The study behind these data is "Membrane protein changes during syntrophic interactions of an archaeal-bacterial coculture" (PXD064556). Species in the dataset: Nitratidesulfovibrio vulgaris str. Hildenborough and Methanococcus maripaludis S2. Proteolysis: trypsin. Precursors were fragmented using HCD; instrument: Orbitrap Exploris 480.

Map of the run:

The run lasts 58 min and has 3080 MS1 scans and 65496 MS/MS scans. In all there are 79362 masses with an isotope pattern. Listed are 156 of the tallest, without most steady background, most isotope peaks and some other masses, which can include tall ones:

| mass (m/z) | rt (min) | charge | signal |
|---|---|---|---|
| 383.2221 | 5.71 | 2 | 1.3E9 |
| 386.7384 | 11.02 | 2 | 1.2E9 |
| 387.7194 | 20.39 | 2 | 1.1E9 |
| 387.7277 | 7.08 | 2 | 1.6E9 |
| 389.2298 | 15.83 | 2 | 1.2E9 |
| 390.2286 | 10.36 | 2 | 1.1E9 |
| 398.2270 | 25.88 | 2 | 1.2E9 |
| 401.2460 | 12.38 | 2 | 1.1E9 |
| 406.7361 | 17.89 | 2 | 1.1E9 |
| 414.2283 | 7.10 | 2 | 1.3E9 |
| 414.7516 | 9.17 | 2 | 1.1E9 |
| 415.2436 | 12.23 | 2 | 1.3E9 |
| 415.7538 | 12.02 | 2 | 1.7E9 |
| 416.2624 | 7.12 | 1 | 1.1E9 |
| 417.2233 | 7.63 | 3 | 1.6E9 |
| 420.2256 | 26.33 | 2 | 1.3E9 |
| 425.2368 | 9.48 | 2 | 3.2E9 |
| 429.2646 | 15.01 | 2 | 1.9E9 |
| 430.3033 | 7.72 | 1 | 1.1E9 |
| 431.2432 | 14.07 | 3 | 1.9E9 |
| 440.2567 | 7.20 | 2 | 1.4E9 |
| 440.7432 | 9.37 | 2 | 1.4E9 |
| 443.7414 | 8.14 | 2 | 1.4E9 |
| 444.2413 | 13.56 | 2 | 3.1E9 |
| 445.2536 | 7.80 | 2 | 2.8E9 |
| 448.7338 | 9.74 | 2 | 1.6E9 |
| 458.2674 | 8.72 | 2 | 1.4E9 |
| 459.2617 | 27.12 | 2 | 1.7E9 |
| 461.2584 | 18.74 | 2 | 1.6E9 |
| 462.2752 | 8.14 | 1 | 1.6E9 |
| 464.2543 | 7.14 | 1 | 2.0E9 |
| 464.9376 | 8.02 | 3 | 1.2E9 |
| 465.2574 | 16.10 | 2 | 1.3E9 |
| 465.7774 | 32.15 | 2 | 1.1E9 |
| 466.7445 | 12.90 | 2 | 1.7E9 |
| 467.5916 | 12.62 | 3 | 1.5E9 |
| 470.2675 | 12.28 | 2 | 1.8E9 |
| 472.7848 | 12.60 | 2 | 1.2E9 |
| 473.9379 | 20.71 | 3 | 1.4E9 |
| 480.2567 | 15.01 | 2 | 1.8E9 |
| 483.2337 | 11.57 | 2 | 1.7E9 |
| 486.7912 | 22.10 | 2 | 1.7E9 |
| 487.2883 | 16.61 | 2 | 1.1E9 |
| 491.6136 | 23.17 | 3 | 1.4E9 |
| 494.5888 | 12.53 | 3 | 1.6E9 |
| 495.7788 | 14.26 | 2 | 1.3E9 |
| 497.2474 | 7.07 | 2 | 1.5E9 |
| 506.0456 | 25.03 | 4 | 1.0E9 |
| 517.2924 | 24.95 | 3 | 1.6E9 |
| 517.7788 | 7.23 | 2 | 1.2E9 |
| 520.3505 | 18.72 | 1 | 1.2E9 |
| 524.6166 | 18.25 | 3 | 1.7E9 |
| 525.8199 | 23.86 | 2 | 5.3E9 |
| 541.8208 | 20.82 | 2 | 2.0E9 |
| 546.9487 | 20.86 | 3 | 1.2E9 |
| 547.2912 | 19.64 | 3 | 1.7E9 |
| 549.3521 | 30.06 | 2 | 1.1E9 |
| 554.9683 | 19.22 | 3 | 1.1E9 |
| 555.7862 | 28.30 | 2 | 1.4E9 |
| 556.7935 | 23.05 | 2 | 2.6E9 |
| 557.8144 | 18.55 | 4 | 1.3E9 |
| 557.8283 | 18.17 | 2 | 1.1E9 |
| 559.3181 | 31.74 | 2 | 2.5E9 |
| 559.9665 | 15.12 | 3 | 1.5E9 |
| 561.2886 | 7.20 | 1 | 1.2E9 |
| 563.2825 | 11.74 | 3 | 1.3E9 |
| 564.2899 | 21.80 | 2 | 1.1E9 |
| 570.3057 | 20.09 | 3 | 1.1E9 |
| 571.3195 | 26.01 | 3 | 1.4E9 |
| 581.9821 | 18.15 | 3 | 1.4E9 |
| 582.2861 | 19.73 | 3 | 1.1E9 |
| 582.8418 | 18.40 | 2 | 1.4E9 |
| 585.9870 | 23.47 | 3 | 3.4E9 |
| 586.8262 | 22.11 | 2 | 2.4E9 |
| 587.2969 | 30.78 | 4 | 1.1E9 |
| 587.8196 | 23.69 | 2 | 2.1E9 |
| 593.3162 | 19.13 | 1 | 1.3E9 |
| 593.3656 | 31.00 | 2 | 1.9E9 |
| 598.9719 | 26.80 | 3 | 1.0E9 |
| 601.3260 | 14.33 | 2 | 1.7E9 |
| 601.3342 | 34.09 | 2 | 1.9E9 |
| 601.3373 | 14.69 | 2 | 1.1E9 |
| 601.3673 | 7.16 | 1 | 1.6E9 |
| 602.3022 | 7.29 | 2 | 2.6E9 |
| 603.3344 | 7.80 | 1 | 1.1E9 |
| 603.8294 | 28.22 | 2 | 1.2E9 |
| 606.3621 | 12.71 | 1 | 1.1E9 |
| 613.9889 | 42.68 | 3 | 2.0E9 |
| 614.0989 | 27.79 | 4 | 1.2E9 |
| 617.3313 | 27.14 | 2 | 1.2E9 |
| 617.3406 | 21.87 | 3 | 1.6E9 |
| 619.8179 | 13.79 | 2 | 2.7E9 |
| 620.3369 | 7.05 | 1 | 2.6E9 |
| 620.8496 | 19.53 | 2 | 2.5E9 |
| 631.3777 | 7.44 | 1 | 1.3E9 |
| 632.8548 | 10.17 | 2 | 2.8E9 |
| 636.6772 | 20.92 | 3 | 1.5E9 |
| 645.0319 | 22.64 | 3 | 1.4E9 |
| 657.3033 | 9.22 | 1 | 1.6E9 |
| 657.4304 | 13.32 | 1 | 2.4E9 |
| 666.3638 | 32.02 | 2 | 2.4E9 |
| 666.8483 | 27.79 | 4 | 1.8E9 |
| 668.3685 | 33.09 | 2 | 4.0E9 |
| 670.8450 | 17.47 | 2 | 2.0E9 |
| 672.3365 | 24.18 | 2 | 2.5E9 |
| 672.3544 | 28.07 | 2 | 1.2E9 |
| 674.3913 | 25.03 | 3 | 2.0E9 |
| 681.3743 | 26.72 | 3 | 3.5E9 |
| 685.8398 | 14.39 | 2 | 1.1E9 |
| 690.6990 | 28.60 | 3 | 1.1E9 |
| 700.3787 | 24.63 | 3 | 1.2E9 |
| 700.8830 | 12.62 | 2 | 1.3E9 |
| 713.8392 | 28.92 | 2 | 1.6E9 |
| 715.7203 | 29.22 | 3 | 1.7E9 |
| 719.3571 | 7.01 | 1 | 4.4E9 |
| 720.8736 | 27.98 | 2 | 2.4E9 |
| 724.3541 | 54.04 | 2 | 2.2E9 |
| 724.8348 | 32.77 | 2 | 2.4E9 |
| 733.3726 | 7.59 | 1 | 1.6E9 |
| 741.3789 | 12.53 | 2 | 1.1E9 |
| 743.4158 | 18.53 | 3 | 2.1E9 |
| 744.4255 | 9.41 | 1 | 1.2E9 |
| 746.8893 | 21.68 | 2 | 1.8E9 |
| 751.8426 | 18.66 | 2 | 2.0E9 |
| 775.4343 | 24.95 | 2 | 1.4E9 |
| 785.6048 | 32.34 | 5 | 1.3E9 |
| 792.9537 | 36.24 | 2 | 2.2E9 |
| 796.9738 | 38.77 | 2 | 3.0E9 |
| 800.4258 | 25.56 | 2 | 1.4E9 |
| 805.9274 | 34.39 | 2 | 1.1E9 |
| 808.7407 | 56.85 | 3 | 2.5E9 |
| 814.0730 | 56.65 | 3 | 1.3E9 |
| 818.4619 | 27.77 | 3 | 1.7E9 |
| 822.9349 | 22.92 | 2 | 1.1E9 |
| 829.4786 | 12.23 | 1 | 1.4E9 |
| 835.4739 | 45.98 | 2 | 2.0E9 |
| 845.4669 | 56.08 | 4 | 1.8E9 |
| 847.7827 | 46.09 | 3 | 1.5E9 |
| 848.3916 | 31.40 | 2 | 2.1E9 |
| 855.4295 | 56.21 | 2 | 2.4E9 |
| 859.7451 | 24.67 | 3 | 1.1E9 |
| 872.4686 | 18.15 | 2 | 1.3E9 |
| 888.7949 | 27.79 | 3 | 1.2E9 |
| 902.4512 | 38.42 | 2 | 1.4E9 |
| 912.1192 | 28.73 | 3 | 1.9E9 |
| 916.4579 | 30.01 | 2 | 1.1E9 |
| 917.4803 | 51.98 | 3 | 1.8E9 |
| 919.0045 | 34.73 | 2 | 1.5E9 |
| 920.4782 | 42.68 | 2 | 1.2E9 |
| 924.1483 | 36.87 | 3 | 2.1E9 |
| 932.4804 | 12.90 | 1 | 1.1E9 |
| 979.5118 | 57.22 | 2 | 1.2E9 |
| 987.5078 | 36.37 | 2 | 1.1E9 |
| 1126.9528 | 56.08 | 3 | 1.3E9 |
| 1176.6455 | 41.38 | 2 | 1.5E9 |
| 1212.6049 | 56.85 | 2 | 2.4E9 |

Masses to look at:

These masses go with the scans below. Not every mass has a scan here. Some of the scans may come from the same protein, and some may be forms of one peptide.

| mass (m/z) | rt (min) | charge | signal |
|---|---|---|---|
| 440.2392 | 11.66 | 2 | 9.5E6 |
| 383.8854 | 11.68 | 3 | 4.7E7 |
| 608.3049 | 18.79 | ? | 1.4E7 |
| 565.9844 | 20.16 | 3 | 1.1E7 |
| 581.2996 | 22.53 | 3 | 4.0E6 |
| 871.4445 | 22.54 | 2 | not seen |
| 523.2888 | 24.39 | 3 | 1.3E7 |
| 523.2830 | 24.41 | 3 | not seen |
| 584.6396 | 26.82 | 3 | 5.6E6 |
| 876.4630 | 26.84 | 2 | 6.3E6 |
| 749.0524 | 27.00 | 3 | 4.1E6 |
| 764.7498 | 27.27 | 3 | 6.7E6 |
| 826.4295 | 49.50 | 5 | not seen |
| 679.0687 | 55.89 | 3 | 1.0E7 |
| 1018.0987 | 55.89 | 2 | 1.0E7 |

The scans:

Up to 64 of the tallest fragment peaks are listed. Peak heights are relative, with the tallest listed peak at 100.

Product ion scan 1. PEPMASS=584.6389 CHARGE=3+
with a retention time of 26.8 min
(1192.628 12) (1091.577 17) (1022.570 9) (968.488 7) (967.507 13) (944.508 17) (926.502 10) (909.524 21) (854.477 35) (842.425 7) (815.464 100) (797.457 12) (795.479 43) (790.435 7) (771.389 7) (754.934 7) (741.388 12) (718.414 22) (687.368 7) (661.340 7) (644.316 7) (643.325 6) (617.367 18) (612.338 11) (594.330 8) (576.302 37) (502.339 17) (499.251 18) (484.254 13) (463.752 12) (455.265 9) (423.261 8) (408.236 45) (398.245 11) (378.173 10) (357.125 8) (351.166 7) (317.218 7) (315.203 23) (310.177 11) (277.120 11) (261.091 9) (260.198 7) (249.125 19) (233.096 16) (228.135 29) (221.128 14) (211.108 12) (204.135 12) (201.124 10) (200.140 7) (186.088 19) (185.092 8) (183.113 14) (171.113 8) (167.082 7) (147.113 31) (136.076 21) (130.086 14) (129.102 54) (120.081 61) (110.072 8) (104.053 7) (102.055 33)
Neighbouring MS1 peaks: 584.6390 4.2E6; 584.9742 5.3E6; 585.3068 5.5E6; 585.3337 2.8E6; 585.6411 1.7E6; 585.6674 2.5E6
Peptide: LNANFTFEPTDGKIGK (confidence 99%)
Source protein: Probable thymidylate kinase (tmk, Q6LYF7)
Peak annotations: y(8) 815.464, immonium F 120.081, y(1)-H2O 129.102, y(8)^2 408.236, immonium E 102.055, y(1) 147.113, b(2) 228.135, y(7) 718.414, int. NA 186.088, int. FT 249.125, y(6) 617.367, int. PTDGK 499.251, y(10) 1091.577, y(5) 502.339, y(9) 944.508, int. FT-CO 221.128, y(1)-NH3 130.086, b(2)-NH3 211.108, y(2) 204.135, y(9)-H2O^2 463.752, y(11) 1192.628, y(8)-H2O 797.457, int. FE 277.120, int. PTDGKI 612.338, y(9)-H2O 926.502, int. IG 171.113, a(2) 200.140, b(6) 661.340, y(3) 317.218, b(6)-H2O 643.325

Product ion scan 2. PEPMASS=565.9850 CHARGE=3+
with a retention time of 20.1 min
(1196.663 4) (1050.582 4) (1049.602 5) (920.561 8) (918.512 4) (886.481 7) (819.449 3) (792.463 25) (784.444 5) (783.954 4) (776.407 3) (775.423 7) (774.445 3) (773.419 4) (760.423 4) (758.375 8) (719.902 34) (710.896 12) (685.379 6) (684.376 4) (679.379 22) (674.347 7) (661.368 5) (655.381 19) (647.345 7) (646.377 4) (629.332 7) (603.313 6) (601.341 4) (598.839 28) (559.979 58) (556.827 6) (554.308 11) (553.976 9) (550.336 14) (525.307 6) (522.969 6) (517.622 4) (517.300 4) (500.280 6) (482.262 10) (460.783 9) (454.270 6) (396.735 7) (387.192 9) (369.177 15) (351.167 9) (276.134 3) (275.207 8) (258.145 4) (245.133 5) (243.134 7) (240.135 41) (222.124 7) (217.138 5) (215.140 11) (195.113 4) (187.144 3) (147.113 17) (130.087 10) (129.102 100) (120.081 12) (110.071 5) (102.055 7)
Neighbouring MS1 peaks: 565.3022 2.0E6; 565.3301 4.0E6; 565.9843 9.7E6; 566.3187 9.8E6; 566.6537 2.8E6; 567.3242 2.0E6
Peptide: EKEIFEKLEFQKK (confidence 99%)
Source protein: Probable thymidylate kinase (tmk, Q6LYF7)
Peak annotations: y(1)-H2O 129.102, precursor-H2O^3 559.979, b(2)-H2O 240.135, y(11)^2 719.902, y(9)^2 598.839, y(6) 792.463, y(5) 679.379, y(10)^2 655.381, y(1) 147.113, b(3)-H2O 369.177, y(4) 550.336, y(11)-H2O^2 710.896, immonium F 120.081, int. EI-CO 215.140, b(4)-H2O 482.262, y(1)-NH3 130.087, y(7)^2 460.783, b(3) 387.192, b(6)-H2O 758.375, y(2) 275.207, y(7) 920.561, a(1) 102.055, b(5)-H2O 629.332, b(12)^2 775.423, b(5) 647.345, y(6)^2 396.735, int. EI 243.134, y(12)^3 522.969, y(8)^2 525.307, y(8) 1049.602, y(5)-H2O 661.368, y(9) 1196.663, b(2) 258.145, y(12)^2 783.954, y(10)-H2O^2 646.377, y(6)-H2O 774.445, int. FQ 276.134

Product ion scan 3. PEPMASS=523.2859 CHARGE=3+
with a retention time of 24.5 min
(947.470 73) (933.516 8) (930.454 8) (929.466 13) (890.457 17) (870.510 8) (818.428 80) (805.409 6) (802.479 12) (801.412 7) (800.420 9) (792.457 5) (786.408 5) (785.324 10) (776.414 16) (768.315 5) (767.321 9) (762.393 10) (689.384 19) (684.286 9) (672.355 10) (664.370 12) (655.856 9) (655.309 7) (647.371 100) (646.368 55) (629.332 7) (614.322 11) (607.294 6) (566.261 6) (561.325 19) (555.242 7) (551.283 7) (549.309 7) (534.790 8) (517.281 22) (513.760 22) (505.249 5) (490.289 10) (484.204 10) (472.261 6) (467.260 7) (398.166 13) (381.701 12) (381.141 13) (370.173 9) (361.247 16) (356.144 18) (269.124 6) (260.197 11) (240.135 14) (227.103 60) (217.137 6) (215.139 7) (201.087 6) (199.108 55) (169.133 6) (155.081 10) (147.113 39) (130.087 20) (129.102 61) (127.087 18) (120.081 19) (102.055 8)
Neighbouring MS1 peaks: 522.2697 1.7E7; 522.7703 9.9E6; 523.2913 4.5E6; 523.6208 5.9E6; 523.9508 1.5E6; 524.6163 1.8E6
Against scan 2, the neutral mass is about 128.10 Da lighter. Shared peaks include scan 2's y(1). Moved by the same mass, divided by the ion's charge: scan 2's y(5) to 551.283 (y(4) here), y(6) to 664.370 (y(5) here), y(7) to 792.457 (y(6) here), y(9)^2 to 534.790 (y(8)^2 here), y(11)^2 to 655.856 (y(10)^2 here).
Peptide: EKEIFEKLEFQK (confidence 99%)
Source protein: Probable thymidylate kinase (tmk, Q6LYF7)
Peak annotations: y(1)-H2O 129.102, y(1) 147.113, precursor-H2O^3 517.281, y(1)-NH3 130.087, immonium F 120.081, b(2)-H2O 240.135, y(5) 664.370, y(10)^2 655.856, y(8)^2 534.790, a(1) 102.055, y(4) 551.283, b(5)-H2O 629.332, y(6) 792.457

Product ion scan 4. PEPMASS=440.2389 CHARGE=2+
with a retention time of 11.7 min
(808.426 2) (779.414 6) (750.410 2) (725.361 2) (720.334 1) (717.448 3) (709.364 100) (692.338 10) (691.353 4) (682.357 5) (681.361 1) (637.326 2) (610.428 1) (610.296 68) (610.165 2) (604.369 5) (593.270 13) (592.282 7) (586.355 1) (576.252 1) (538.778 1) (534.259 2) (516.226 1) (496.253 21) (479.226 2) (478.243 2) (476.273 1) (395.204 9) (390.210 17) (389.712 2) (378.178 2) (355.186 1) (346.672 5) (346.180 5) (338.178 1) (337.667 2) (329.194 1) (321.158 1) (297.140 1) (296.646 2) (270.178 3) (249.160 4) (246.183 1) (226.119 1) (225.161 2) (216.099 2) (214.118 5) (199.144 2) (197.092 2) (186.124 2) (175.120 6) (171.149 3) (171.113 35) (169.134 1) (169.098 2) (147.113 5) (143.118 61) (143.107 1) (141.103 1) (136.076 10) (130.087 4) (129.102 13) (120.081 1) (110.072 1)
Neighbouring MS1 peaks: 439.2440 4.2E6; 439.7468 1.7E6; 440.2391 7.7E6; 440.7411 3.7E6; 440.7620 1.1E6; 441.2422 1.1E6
Peptide: no confident match

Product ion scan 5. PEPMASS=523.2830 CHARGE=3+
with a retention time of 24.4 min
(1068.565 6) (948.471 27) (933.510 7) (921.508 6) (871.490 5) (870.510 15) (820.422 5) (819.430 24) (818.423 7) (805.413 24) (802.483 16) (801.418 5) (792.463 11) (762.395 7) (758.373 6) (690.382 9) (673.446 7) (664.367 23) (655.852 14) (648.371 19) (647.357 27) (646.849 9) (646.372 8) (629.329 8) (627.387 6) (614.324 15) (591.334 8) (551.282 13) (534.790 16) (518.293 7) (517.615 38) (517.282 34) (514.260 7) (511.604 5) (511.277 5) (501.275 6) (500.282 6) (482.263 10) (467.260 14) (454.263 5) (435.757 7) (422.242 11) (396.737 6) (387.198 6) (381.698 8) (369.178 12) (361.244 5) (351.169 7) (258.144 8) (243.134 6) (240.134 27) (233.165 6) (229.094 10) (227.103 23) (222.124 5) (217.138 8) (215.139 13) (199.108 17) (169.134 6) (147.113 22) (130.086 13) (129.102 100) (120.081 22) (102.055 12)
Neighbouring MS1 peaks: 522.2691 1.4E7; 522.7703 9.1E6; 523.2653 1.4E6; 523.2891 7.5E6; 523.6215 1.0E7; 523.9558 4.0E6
The same precursor as scan 3 and at about the same time. Recurring here: that scan's y(1), y(4), y(5), y(6), y(8)^2 and y(10)^2.
Peptide: EKEIFEKLEFQK (confidence 99%)
Source protein: Probable thymidylate kinase (tmk, Q6LYF7)
Peak annotations: y(1)-H2O 129.102, precursor-NH3^3 517.615, precursor-H2O^3 517.282, b(2)-H2O 240.134, y(5) 664.367, immonium F 120.081, y(1) 147.113, y(8)^2 534.790, y(10)^2 655.852, y(4) 551.282, y(1)-NH3 130.086, int. EI-CO 215.139, a(1) 102.055, b(3)-H2O 369.178, y(3) 422.242, y(6) 792.463, b(4)-H2O 482.263, y(10)-H2O^2 646.849, b(2) 258.144, b(5)-H2O 629.329, y(9)^2 591.334, int. EI 243.134, y(7) 921.508, b(8)-H2O^2 500.282, y(6)^2 396.737, y(8) 1068.565, b(6)-H2O 758.373

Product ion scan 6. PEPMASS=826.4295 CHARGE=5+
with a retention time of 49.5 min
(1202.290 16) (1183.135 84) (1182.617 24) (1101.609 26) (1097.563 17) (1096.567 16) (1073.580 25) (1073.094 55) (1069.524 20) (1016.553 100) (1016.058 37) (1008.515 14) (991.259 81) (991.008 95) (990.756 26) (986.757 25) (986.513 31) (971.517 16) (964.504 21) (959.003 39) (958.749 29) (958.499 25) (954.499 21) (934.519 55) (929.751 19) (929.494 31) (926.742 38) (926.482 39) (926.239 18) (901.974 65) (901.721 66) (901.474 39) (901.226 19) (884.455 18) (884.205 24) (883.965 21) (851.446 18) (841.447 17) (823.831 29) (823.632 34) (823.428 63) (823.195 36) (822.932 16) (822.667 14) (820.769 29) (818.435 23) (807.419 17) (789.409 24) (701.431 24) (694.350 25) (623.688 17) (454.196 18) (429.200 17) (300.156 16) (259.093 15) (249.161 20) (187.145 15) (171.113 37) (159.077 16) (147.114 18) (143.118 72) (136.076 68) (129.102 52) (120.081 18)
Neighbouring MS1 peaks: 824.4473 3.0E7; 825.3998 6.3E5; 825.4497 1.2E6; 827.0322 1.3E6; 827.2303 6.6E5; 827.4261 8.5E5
Peptide: unassigned

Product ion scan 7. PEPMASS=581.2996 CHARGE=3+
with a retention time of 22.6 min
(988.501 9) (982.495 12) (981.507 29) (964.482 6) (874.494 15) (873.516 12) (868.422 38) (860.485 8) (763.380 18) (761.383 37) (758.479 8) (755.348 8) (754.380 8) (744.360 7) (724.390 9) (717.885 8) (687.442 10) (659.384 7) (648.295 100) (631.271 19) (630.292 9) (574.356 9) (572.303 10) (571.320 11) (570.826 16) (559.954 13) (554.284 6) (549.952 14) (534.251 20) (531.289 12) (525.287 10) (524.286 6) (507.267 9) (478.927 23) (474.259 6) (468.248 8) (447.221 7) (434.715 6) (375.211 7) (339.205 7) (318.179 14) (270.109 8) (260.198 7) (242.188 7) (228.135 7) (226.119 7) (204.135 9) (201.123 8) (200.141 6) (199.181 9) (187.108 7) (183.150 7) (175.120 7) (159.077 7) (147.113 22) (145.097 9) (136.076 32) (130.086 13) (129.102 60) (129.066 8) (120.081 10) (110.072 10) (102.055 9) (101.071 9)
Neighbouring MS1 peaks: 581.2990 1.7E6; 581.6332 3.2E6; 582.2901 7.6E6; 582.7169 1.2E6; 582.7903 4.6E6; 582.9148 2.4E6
Peptide: IKEGYYNLINSENGK (confidence 99%)
Source protein: Probable thymidylate kinase (tmk, Q6LYF7)
Peak annotations: y(6) 648.295, y(1)-H2O 129.102, b(7) 868.422, y(7) 761.383, immonium Y 136.076, b(8) 981.507, y(1) 147.113, y(5) 534.251, y(6)-NH3 631.271, y(3) 318.179, y(1)-NH3 130.086, immonium E 102.055, y(6)-H2O 630.292, y(2) 204.135, y(9) 988.501, b(6) 754.380, y(4) 447.221, y(7)-NH3 744.360, int. NL 228.135, b(2) 242.188, y(2)-NH3 187.108, b(8)-NH3 964.482, b(7)^2 434.715, int. NL-CO 200.141

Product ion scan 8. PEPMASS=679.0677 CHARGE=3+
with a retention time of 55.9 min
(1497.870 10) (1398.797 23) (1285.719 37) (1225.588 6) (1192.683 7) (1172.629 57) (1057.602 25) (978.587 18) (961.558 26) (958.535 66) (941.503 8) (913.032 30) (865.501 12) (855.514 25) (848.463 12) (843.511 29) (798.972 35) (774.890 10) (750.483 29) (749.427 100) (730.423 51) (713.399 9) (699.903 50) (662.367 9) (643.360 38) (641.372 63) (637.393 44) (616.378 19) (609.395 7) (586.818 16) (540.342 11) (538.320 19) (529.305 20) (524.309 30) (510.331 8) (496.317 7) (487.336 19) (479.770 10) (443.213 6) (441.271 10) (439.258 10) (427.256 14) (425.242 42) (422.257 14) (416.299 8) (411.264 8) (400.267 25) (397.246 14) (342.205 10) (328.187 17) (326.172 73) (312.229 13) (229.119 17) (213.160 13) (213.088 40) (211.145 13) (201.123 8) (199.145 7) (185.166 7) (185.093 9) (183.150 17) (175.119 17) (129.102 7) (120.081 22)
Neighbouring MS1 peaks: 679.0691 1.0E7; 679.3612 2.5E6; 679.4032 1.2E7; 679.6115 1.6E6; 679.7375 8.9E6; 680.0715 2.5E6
Peptide: IPDLVVLLDVDLNEALKR (confidence 99%)
Source protein: Probable thymidylate kinase (tmk, Q6LYF7)
Peak annotations: b(3) 326.172, y(8) 958.535, y(17)^3 641.372, y(10) 1172.629, y(6) 730.423, y(12)^2 699.903, b(6) 637.393, int. PDLV 425.242, int. PD 213.088, y(11)^2 643.360, y(11) 1285.719, y(14)^2 798.972, int. PDLVV 524.309, y(16)^2 913.032, y(7) 843.511, b(7) 750.483, y(17)^2 961.558, y(9) 1057.602, y(15)^2 855.514, y(12) 1398.797, y(9)^2 529.305, y(4) 487.336, b(5) 538.320, y(5) 616.378, b(9) 978.587, int. DLV 328.187, int. DL 229.119, y(1) 175.119, a(2) 183.150, y(10)^2 586.818, y(7)^2 422.257, int. DLVV 427.256, int. LVV 312.229, b(2) 211.145, int. LV 213.160, b(4) 439.258, int. LLD 342.205, y(8)^2 479.770, y(13) 1497.870, int. VLLD 441.271, int. PD-CO 185.093, y(6)-NH3 713.399, a(5) 510.331, y(3) 416.299, a(4) 411.264, int. DL-CO 201.123, y(8)-NH3 941.503, b(11) 1192.683, int. LV-CO 185.166, int. VV 199.145, a(6) 609.395, int. LDVD 443.213

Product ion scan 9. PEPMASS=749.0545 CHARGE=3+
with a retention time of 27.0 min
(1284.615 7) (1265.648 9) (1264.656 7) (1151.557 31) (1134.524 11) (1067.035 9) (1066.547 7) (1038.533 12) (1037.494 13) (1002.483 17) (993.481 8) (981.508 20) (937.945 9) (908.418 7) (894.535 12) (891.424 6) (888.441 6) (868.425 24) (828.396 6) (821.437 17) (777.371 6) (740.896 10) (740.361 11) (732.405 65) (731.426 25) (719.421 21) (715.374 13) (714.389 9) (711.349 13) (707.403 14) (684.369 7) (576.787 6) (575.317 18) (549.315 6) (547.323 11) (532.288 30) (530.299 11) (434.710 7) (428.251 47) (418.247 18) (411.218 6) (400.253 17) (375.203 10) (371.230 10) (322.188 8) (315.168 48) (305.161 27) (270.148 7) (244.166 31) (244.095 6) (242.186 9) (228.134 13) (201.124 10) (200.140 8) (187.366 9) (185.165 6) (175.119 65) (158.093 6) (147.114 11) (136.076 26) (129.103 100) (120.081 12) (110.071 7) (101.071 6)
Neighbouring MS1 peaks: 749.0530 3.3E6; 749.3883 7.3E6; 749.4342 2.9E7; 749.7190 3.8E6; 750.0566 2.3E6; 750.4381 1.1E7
Compared with scan 7, this peptide measures about 503.26 Da heavier. The peaks in common include scan 7's b(2), b(7), b(7)^2, b(8) and y(1). Shifted by that mass: that scan's y(2) to 707.403 (y(6) here), y(3) to 821.437 (y(7) here), y(5) to 1037.494 (y(9) here), y(6) to 1151.557 (y(10) here), y(7) to 1264.656 (y(11) here).
Peptide: IKEGYYNLINSENGKFMPK (confidence 99%)
Source protein: Probable thymidylate kinase (tmk, Q6LYF7)
Peak annotations: y(1)-H2O 129.103, int. KEG 315.168, b(4) 428.251, y(10) 1151.557, y(2) 244.166, immonium Y 136.076, b(7) 868.425, b(8) 981.508, y(7) 821.437, y(17)^2 1002.483, y(6) 707.403, y(9) 1037.494, immonium F 120.081, y(10)-NH3 1134.524, y(1) 147.114, b(3) 371.230, y(3) 375.203, y(16)^2 937.945, b(2) 242.186, y(17)-H2O^2 993.481, y(11) 1264.656, y(18)^2 1066.547, b(7)^2 434.710, y(7)^2 411.218

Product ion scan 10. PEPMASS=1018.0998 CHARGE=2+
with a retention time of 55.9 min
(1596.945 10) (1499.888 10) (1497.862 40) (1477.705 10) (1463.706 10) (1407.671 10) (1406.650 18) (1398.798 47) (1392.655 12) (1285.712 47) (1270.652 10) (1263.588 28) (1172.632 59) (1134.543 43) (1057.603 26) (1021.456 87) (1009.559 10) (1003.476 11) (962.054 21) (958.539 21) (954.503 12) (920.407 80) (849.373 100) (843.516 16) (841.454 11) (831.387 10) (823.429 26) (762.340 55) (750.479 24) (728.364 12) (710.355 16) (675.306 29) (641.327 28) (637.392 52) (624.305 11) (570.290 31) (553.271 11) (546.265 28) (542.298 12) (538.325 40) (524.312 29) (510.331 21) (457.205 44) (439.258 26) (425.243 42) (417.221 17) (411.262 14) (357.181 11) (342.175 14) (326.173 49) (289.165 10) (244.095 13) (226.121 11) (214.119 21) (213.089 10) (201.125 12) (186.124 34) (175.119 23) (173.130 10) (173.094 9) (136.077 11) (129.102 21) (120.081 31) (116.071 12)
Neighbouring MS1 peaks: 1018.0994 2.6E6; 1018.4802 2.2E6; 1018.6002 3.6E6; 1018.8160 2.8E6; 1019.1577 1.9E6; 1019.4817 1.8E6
The same neutral mass as scan 8, at another charge and at about the same time. Recurring here: that scan's y(1), y(7), y(8), y(9), y(10), y(11), y(12) and y(13).
Peptide: IPDLVVLLDVDLNEALKR (confidence 99%)
Source protein: Probable thymidylate kinase (tmk, Q6LYF7)
Peak annotations: y(10) 1172.632, b(6) 637.392, b(3) 326.173, y(11) 1285.712, y(12) 1398.798, int. PDLV 425.243, y(13) 1497.862, b(5) 538.325, int. PDLVV 524.312, b(4) 439.258, y(9) 1057.603, b(7) 750.479, y(1) 175.119, y(8) 958.539, a(5) 510.331, y(7) 843.516, a(4) 411.262, int. LNE 357.181, y(14) 1596.945

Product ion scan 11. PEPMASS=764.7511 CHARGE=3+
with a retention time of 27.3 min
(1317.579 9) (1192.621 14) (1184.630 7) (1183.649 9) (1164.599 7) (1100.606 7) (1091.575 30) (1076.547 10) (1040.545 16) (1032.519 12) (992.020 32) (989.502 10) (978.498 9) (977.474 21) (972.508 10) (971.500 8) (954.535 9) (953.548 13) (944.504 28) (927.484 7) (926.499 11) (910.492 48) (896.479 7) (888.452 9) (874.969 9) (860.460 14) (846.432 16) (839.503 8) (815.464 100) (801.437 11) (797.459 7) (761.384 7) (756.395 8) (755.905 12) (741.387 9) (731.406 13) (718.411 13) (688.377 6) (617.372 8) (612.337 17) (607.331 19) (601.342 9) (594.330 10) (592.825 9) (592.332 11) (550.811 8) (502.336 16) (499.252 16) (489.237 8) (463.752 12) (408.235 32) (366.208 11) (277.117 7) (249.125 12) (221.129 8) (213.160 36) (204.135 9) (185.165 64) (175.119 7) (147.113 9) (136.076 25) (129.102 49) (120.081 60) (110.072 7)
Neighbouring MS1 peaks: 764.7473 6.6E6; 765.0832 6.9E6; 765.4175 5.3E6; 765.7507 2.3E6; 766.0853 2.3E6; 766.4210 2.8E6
Compared with scan 1, this peptide measures about 540.34 Da heavier. Shared peaks include that scan's y(5), y(6), y(7), y(8), y(8)^2, y(9), y(10) and y(11).
Peptide: LVAEKLNANFTFEPTDGKIGK (confidence 99%)
Source protein: Probable thymidylate kinase (tmk, Q6LYF7)
Peak annotations: y(8) 815.464, a(2) 185.165, immonium F 120.081, y(1)-H2O 129.102, b(2) 213.160, y(8)^2 408.235, y(10) 1091.575, y(9) 944.504, int. PTDGKI 612.337, y(19)^2 1040.545, y(5) 502.336, int. PTDGK 499.252, y(11) 1192.621, b(9) 953.548, y(7) 718.411, y(9)-H2O^2 463.752, int. FT 249.125, b(11)-H2O^2 592.332, y(9)-H2O 926.499, y(2) 204.135, y(1) 147.113, b(11)-NH3^2 592.825, b(11)^2 601.342, b(11)-H2O 1183.649, b(8) 839.503, int. FT-CO 221.129, b(10)^2 550.811, y(6) 617.372, y(8)-H2O 797.459, int. FE 277.117, b(10) 1100.606, y(9)-NH3 927.484, b(11)-NH3 1184.630

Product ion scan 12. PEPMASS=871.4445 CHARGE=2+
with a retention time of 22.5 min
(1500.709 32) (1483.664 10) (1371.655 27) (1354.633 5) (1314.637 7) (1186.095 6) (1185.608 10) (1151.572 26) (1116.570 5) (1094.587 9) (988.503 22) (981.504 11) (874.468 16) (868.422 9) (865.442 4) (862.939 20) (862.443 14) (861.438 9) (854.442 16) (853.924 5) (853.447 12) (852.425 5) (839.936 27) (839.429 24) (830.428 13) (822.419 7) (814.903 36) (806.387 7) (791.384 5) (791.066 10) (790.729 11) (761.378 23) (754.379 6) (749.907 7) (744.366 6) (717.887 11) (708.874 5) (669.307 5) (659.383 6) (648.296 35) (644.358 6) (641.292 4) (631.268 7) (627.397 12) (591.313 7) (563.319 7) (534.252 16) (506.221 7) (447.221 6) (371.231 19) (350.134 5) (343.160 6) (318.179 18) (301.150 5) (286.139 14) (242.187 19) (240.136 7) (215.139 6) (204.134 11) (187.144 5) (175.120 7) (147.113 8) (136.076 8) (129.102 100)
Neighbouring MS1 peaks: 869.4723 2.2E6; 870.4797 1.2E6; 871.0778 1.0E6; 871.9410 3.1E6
The same neutral mass as scan 7, in a different charge state and at about the same time. Shared peaks include that scan's y(1), y(2), y(3), y(4), y(5), y(6), y(7) and y(9).
Peptide: IKEGYYNLINSENGK (confidence 99%)
Source protein: Probable thymidylate kinase (tmk, Q6LYF7)
Peak annotations: y(1)-H2O 129.102, y(14)^2 814.903, y(6) 648.296, y(13) 1500.709, y(12) 1371.655, y(10) 1151.572, y(7) 761.378, y(9) 988.503, precursor-NH3^2 862.939, b(3) 371.231, b(2) 242.187, y(3) 318.179, y(5) 534.252, y(8) 874.468, precursor-H2O^2 862.443, b(8) 981.504, y(2) 204.134, y(13)-NH3 1483.664, b(7) 868.422, b(9) 1094.587, y(1) 147.113, immonium Y 136.076, y(6)-NH3 631.268, y(11) 1314.637, b(5) 591.313, y(14)-NH3^2 806.387, a(5) 563.319, y(4) 447.221, b(6) 754.379, y(3)-NH3 301.150, int. EGY 350.134, y(12)-NH3 1354.633

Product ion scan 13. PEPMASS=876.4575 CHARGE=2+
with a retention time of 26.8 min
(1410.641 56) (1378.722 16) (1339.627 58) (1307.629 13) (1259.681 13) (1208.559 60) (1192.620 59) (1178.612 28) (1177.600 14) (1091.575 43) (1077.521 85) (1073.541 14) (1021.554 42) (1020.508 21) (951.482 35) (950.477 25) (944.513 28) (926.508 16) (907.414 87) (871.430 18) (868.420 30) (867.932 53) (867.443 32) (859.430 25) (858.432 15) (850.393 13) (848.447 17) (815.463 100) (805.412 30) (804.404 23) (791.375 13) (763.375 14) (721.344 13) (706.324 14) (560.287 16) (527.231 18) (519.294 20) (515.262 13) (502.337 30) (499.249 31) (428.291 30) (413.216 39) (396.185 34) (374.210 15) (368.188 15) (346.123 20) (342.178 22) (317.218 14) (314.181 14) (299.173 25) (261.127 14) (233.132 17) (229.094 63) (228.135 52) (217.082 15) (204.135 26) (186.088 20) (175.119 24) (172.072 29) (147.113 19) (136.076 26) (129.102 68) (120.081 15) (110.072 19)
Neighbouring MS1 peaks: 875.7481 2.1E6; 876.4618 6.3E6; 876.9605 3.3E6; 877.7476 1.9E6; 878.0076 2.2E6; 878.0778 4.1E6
Same neutral mass as scan 1, in a different charge state and at about the same time. Recurring here: that scan's y(1), y(2), y(3), y(5), y(8), y(9), y(10) and y(11).
Peptide: LNANFTFEPTDGKIGK (confidence 99%)
Source protein: Probable thymidylate kinase (tmk, Q6LYF7)
Peak annotations: y(8) 815.463, y(1)-H2O 129.102, y(11) 1192.620, precursor-NH3^2 867.932, b(2) 228.135, y(10) 1091.575, b(4) 413.216, b(4)-NH3 396.185, precursor-H2O^2 867.443, int. PTDGK 499.249, y(4)-NH3 428.291, y(5) 502.337, y(9) 944.513, y(2) 204.135, b(3) 299.173, y(1) 147.113, y(9)-H2O 926.508, b(5) 560.287, immonium F 120.081, y(3) 317.218, b(7)-NH3 791.375

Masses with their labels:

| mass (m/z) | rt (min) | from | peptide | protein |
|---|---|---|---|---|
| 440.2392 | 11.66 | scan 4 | unassigned | - |
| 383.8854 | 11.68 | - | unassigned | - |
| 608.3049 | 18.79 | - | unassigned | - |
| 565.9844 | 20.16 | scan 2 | EKEIFEKLEFQKK | tmk |
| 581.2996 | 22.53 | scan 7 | IKEGYYNLINSENGK | tmk |
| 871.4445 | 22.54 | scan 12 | IKEGYYNLINSENGK | tmk |
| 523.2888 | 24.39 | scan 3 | EKEIFEKLEFQK | tmk |
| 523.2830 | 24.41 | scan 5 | EKEIFEKLEFQK | tmk |
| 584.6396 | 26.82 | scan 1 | LNANFTFEPTDGKIGK | tmk |
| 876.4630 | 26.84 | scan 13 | LNANFTFEPTDGKIGK | tmk |
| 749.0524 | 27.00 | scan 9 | IKEGYYNLINSENGKFMPK | tmk |
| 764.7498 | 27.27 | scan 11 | LVAEKLNANFTFEPTDGKIGK | tmk |
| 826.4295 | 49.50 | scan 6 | unassigned | - |
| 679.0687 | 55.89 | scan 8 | IPDLVVLLDVDLNEALKR | tmk |
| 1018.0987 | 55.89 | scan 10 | IPDLVVLLDVDLNEALKR | tmk |

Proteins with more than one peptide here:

- Scans 1, 2, 3, 5, 7, 8, 9, 10, 11, 12 and 13: 7 peptides of Probable thymidylate kinase (tmk, Q6LYF7). These scans cover residues 21-41, 113-130 and 135-166 of its 199 residues.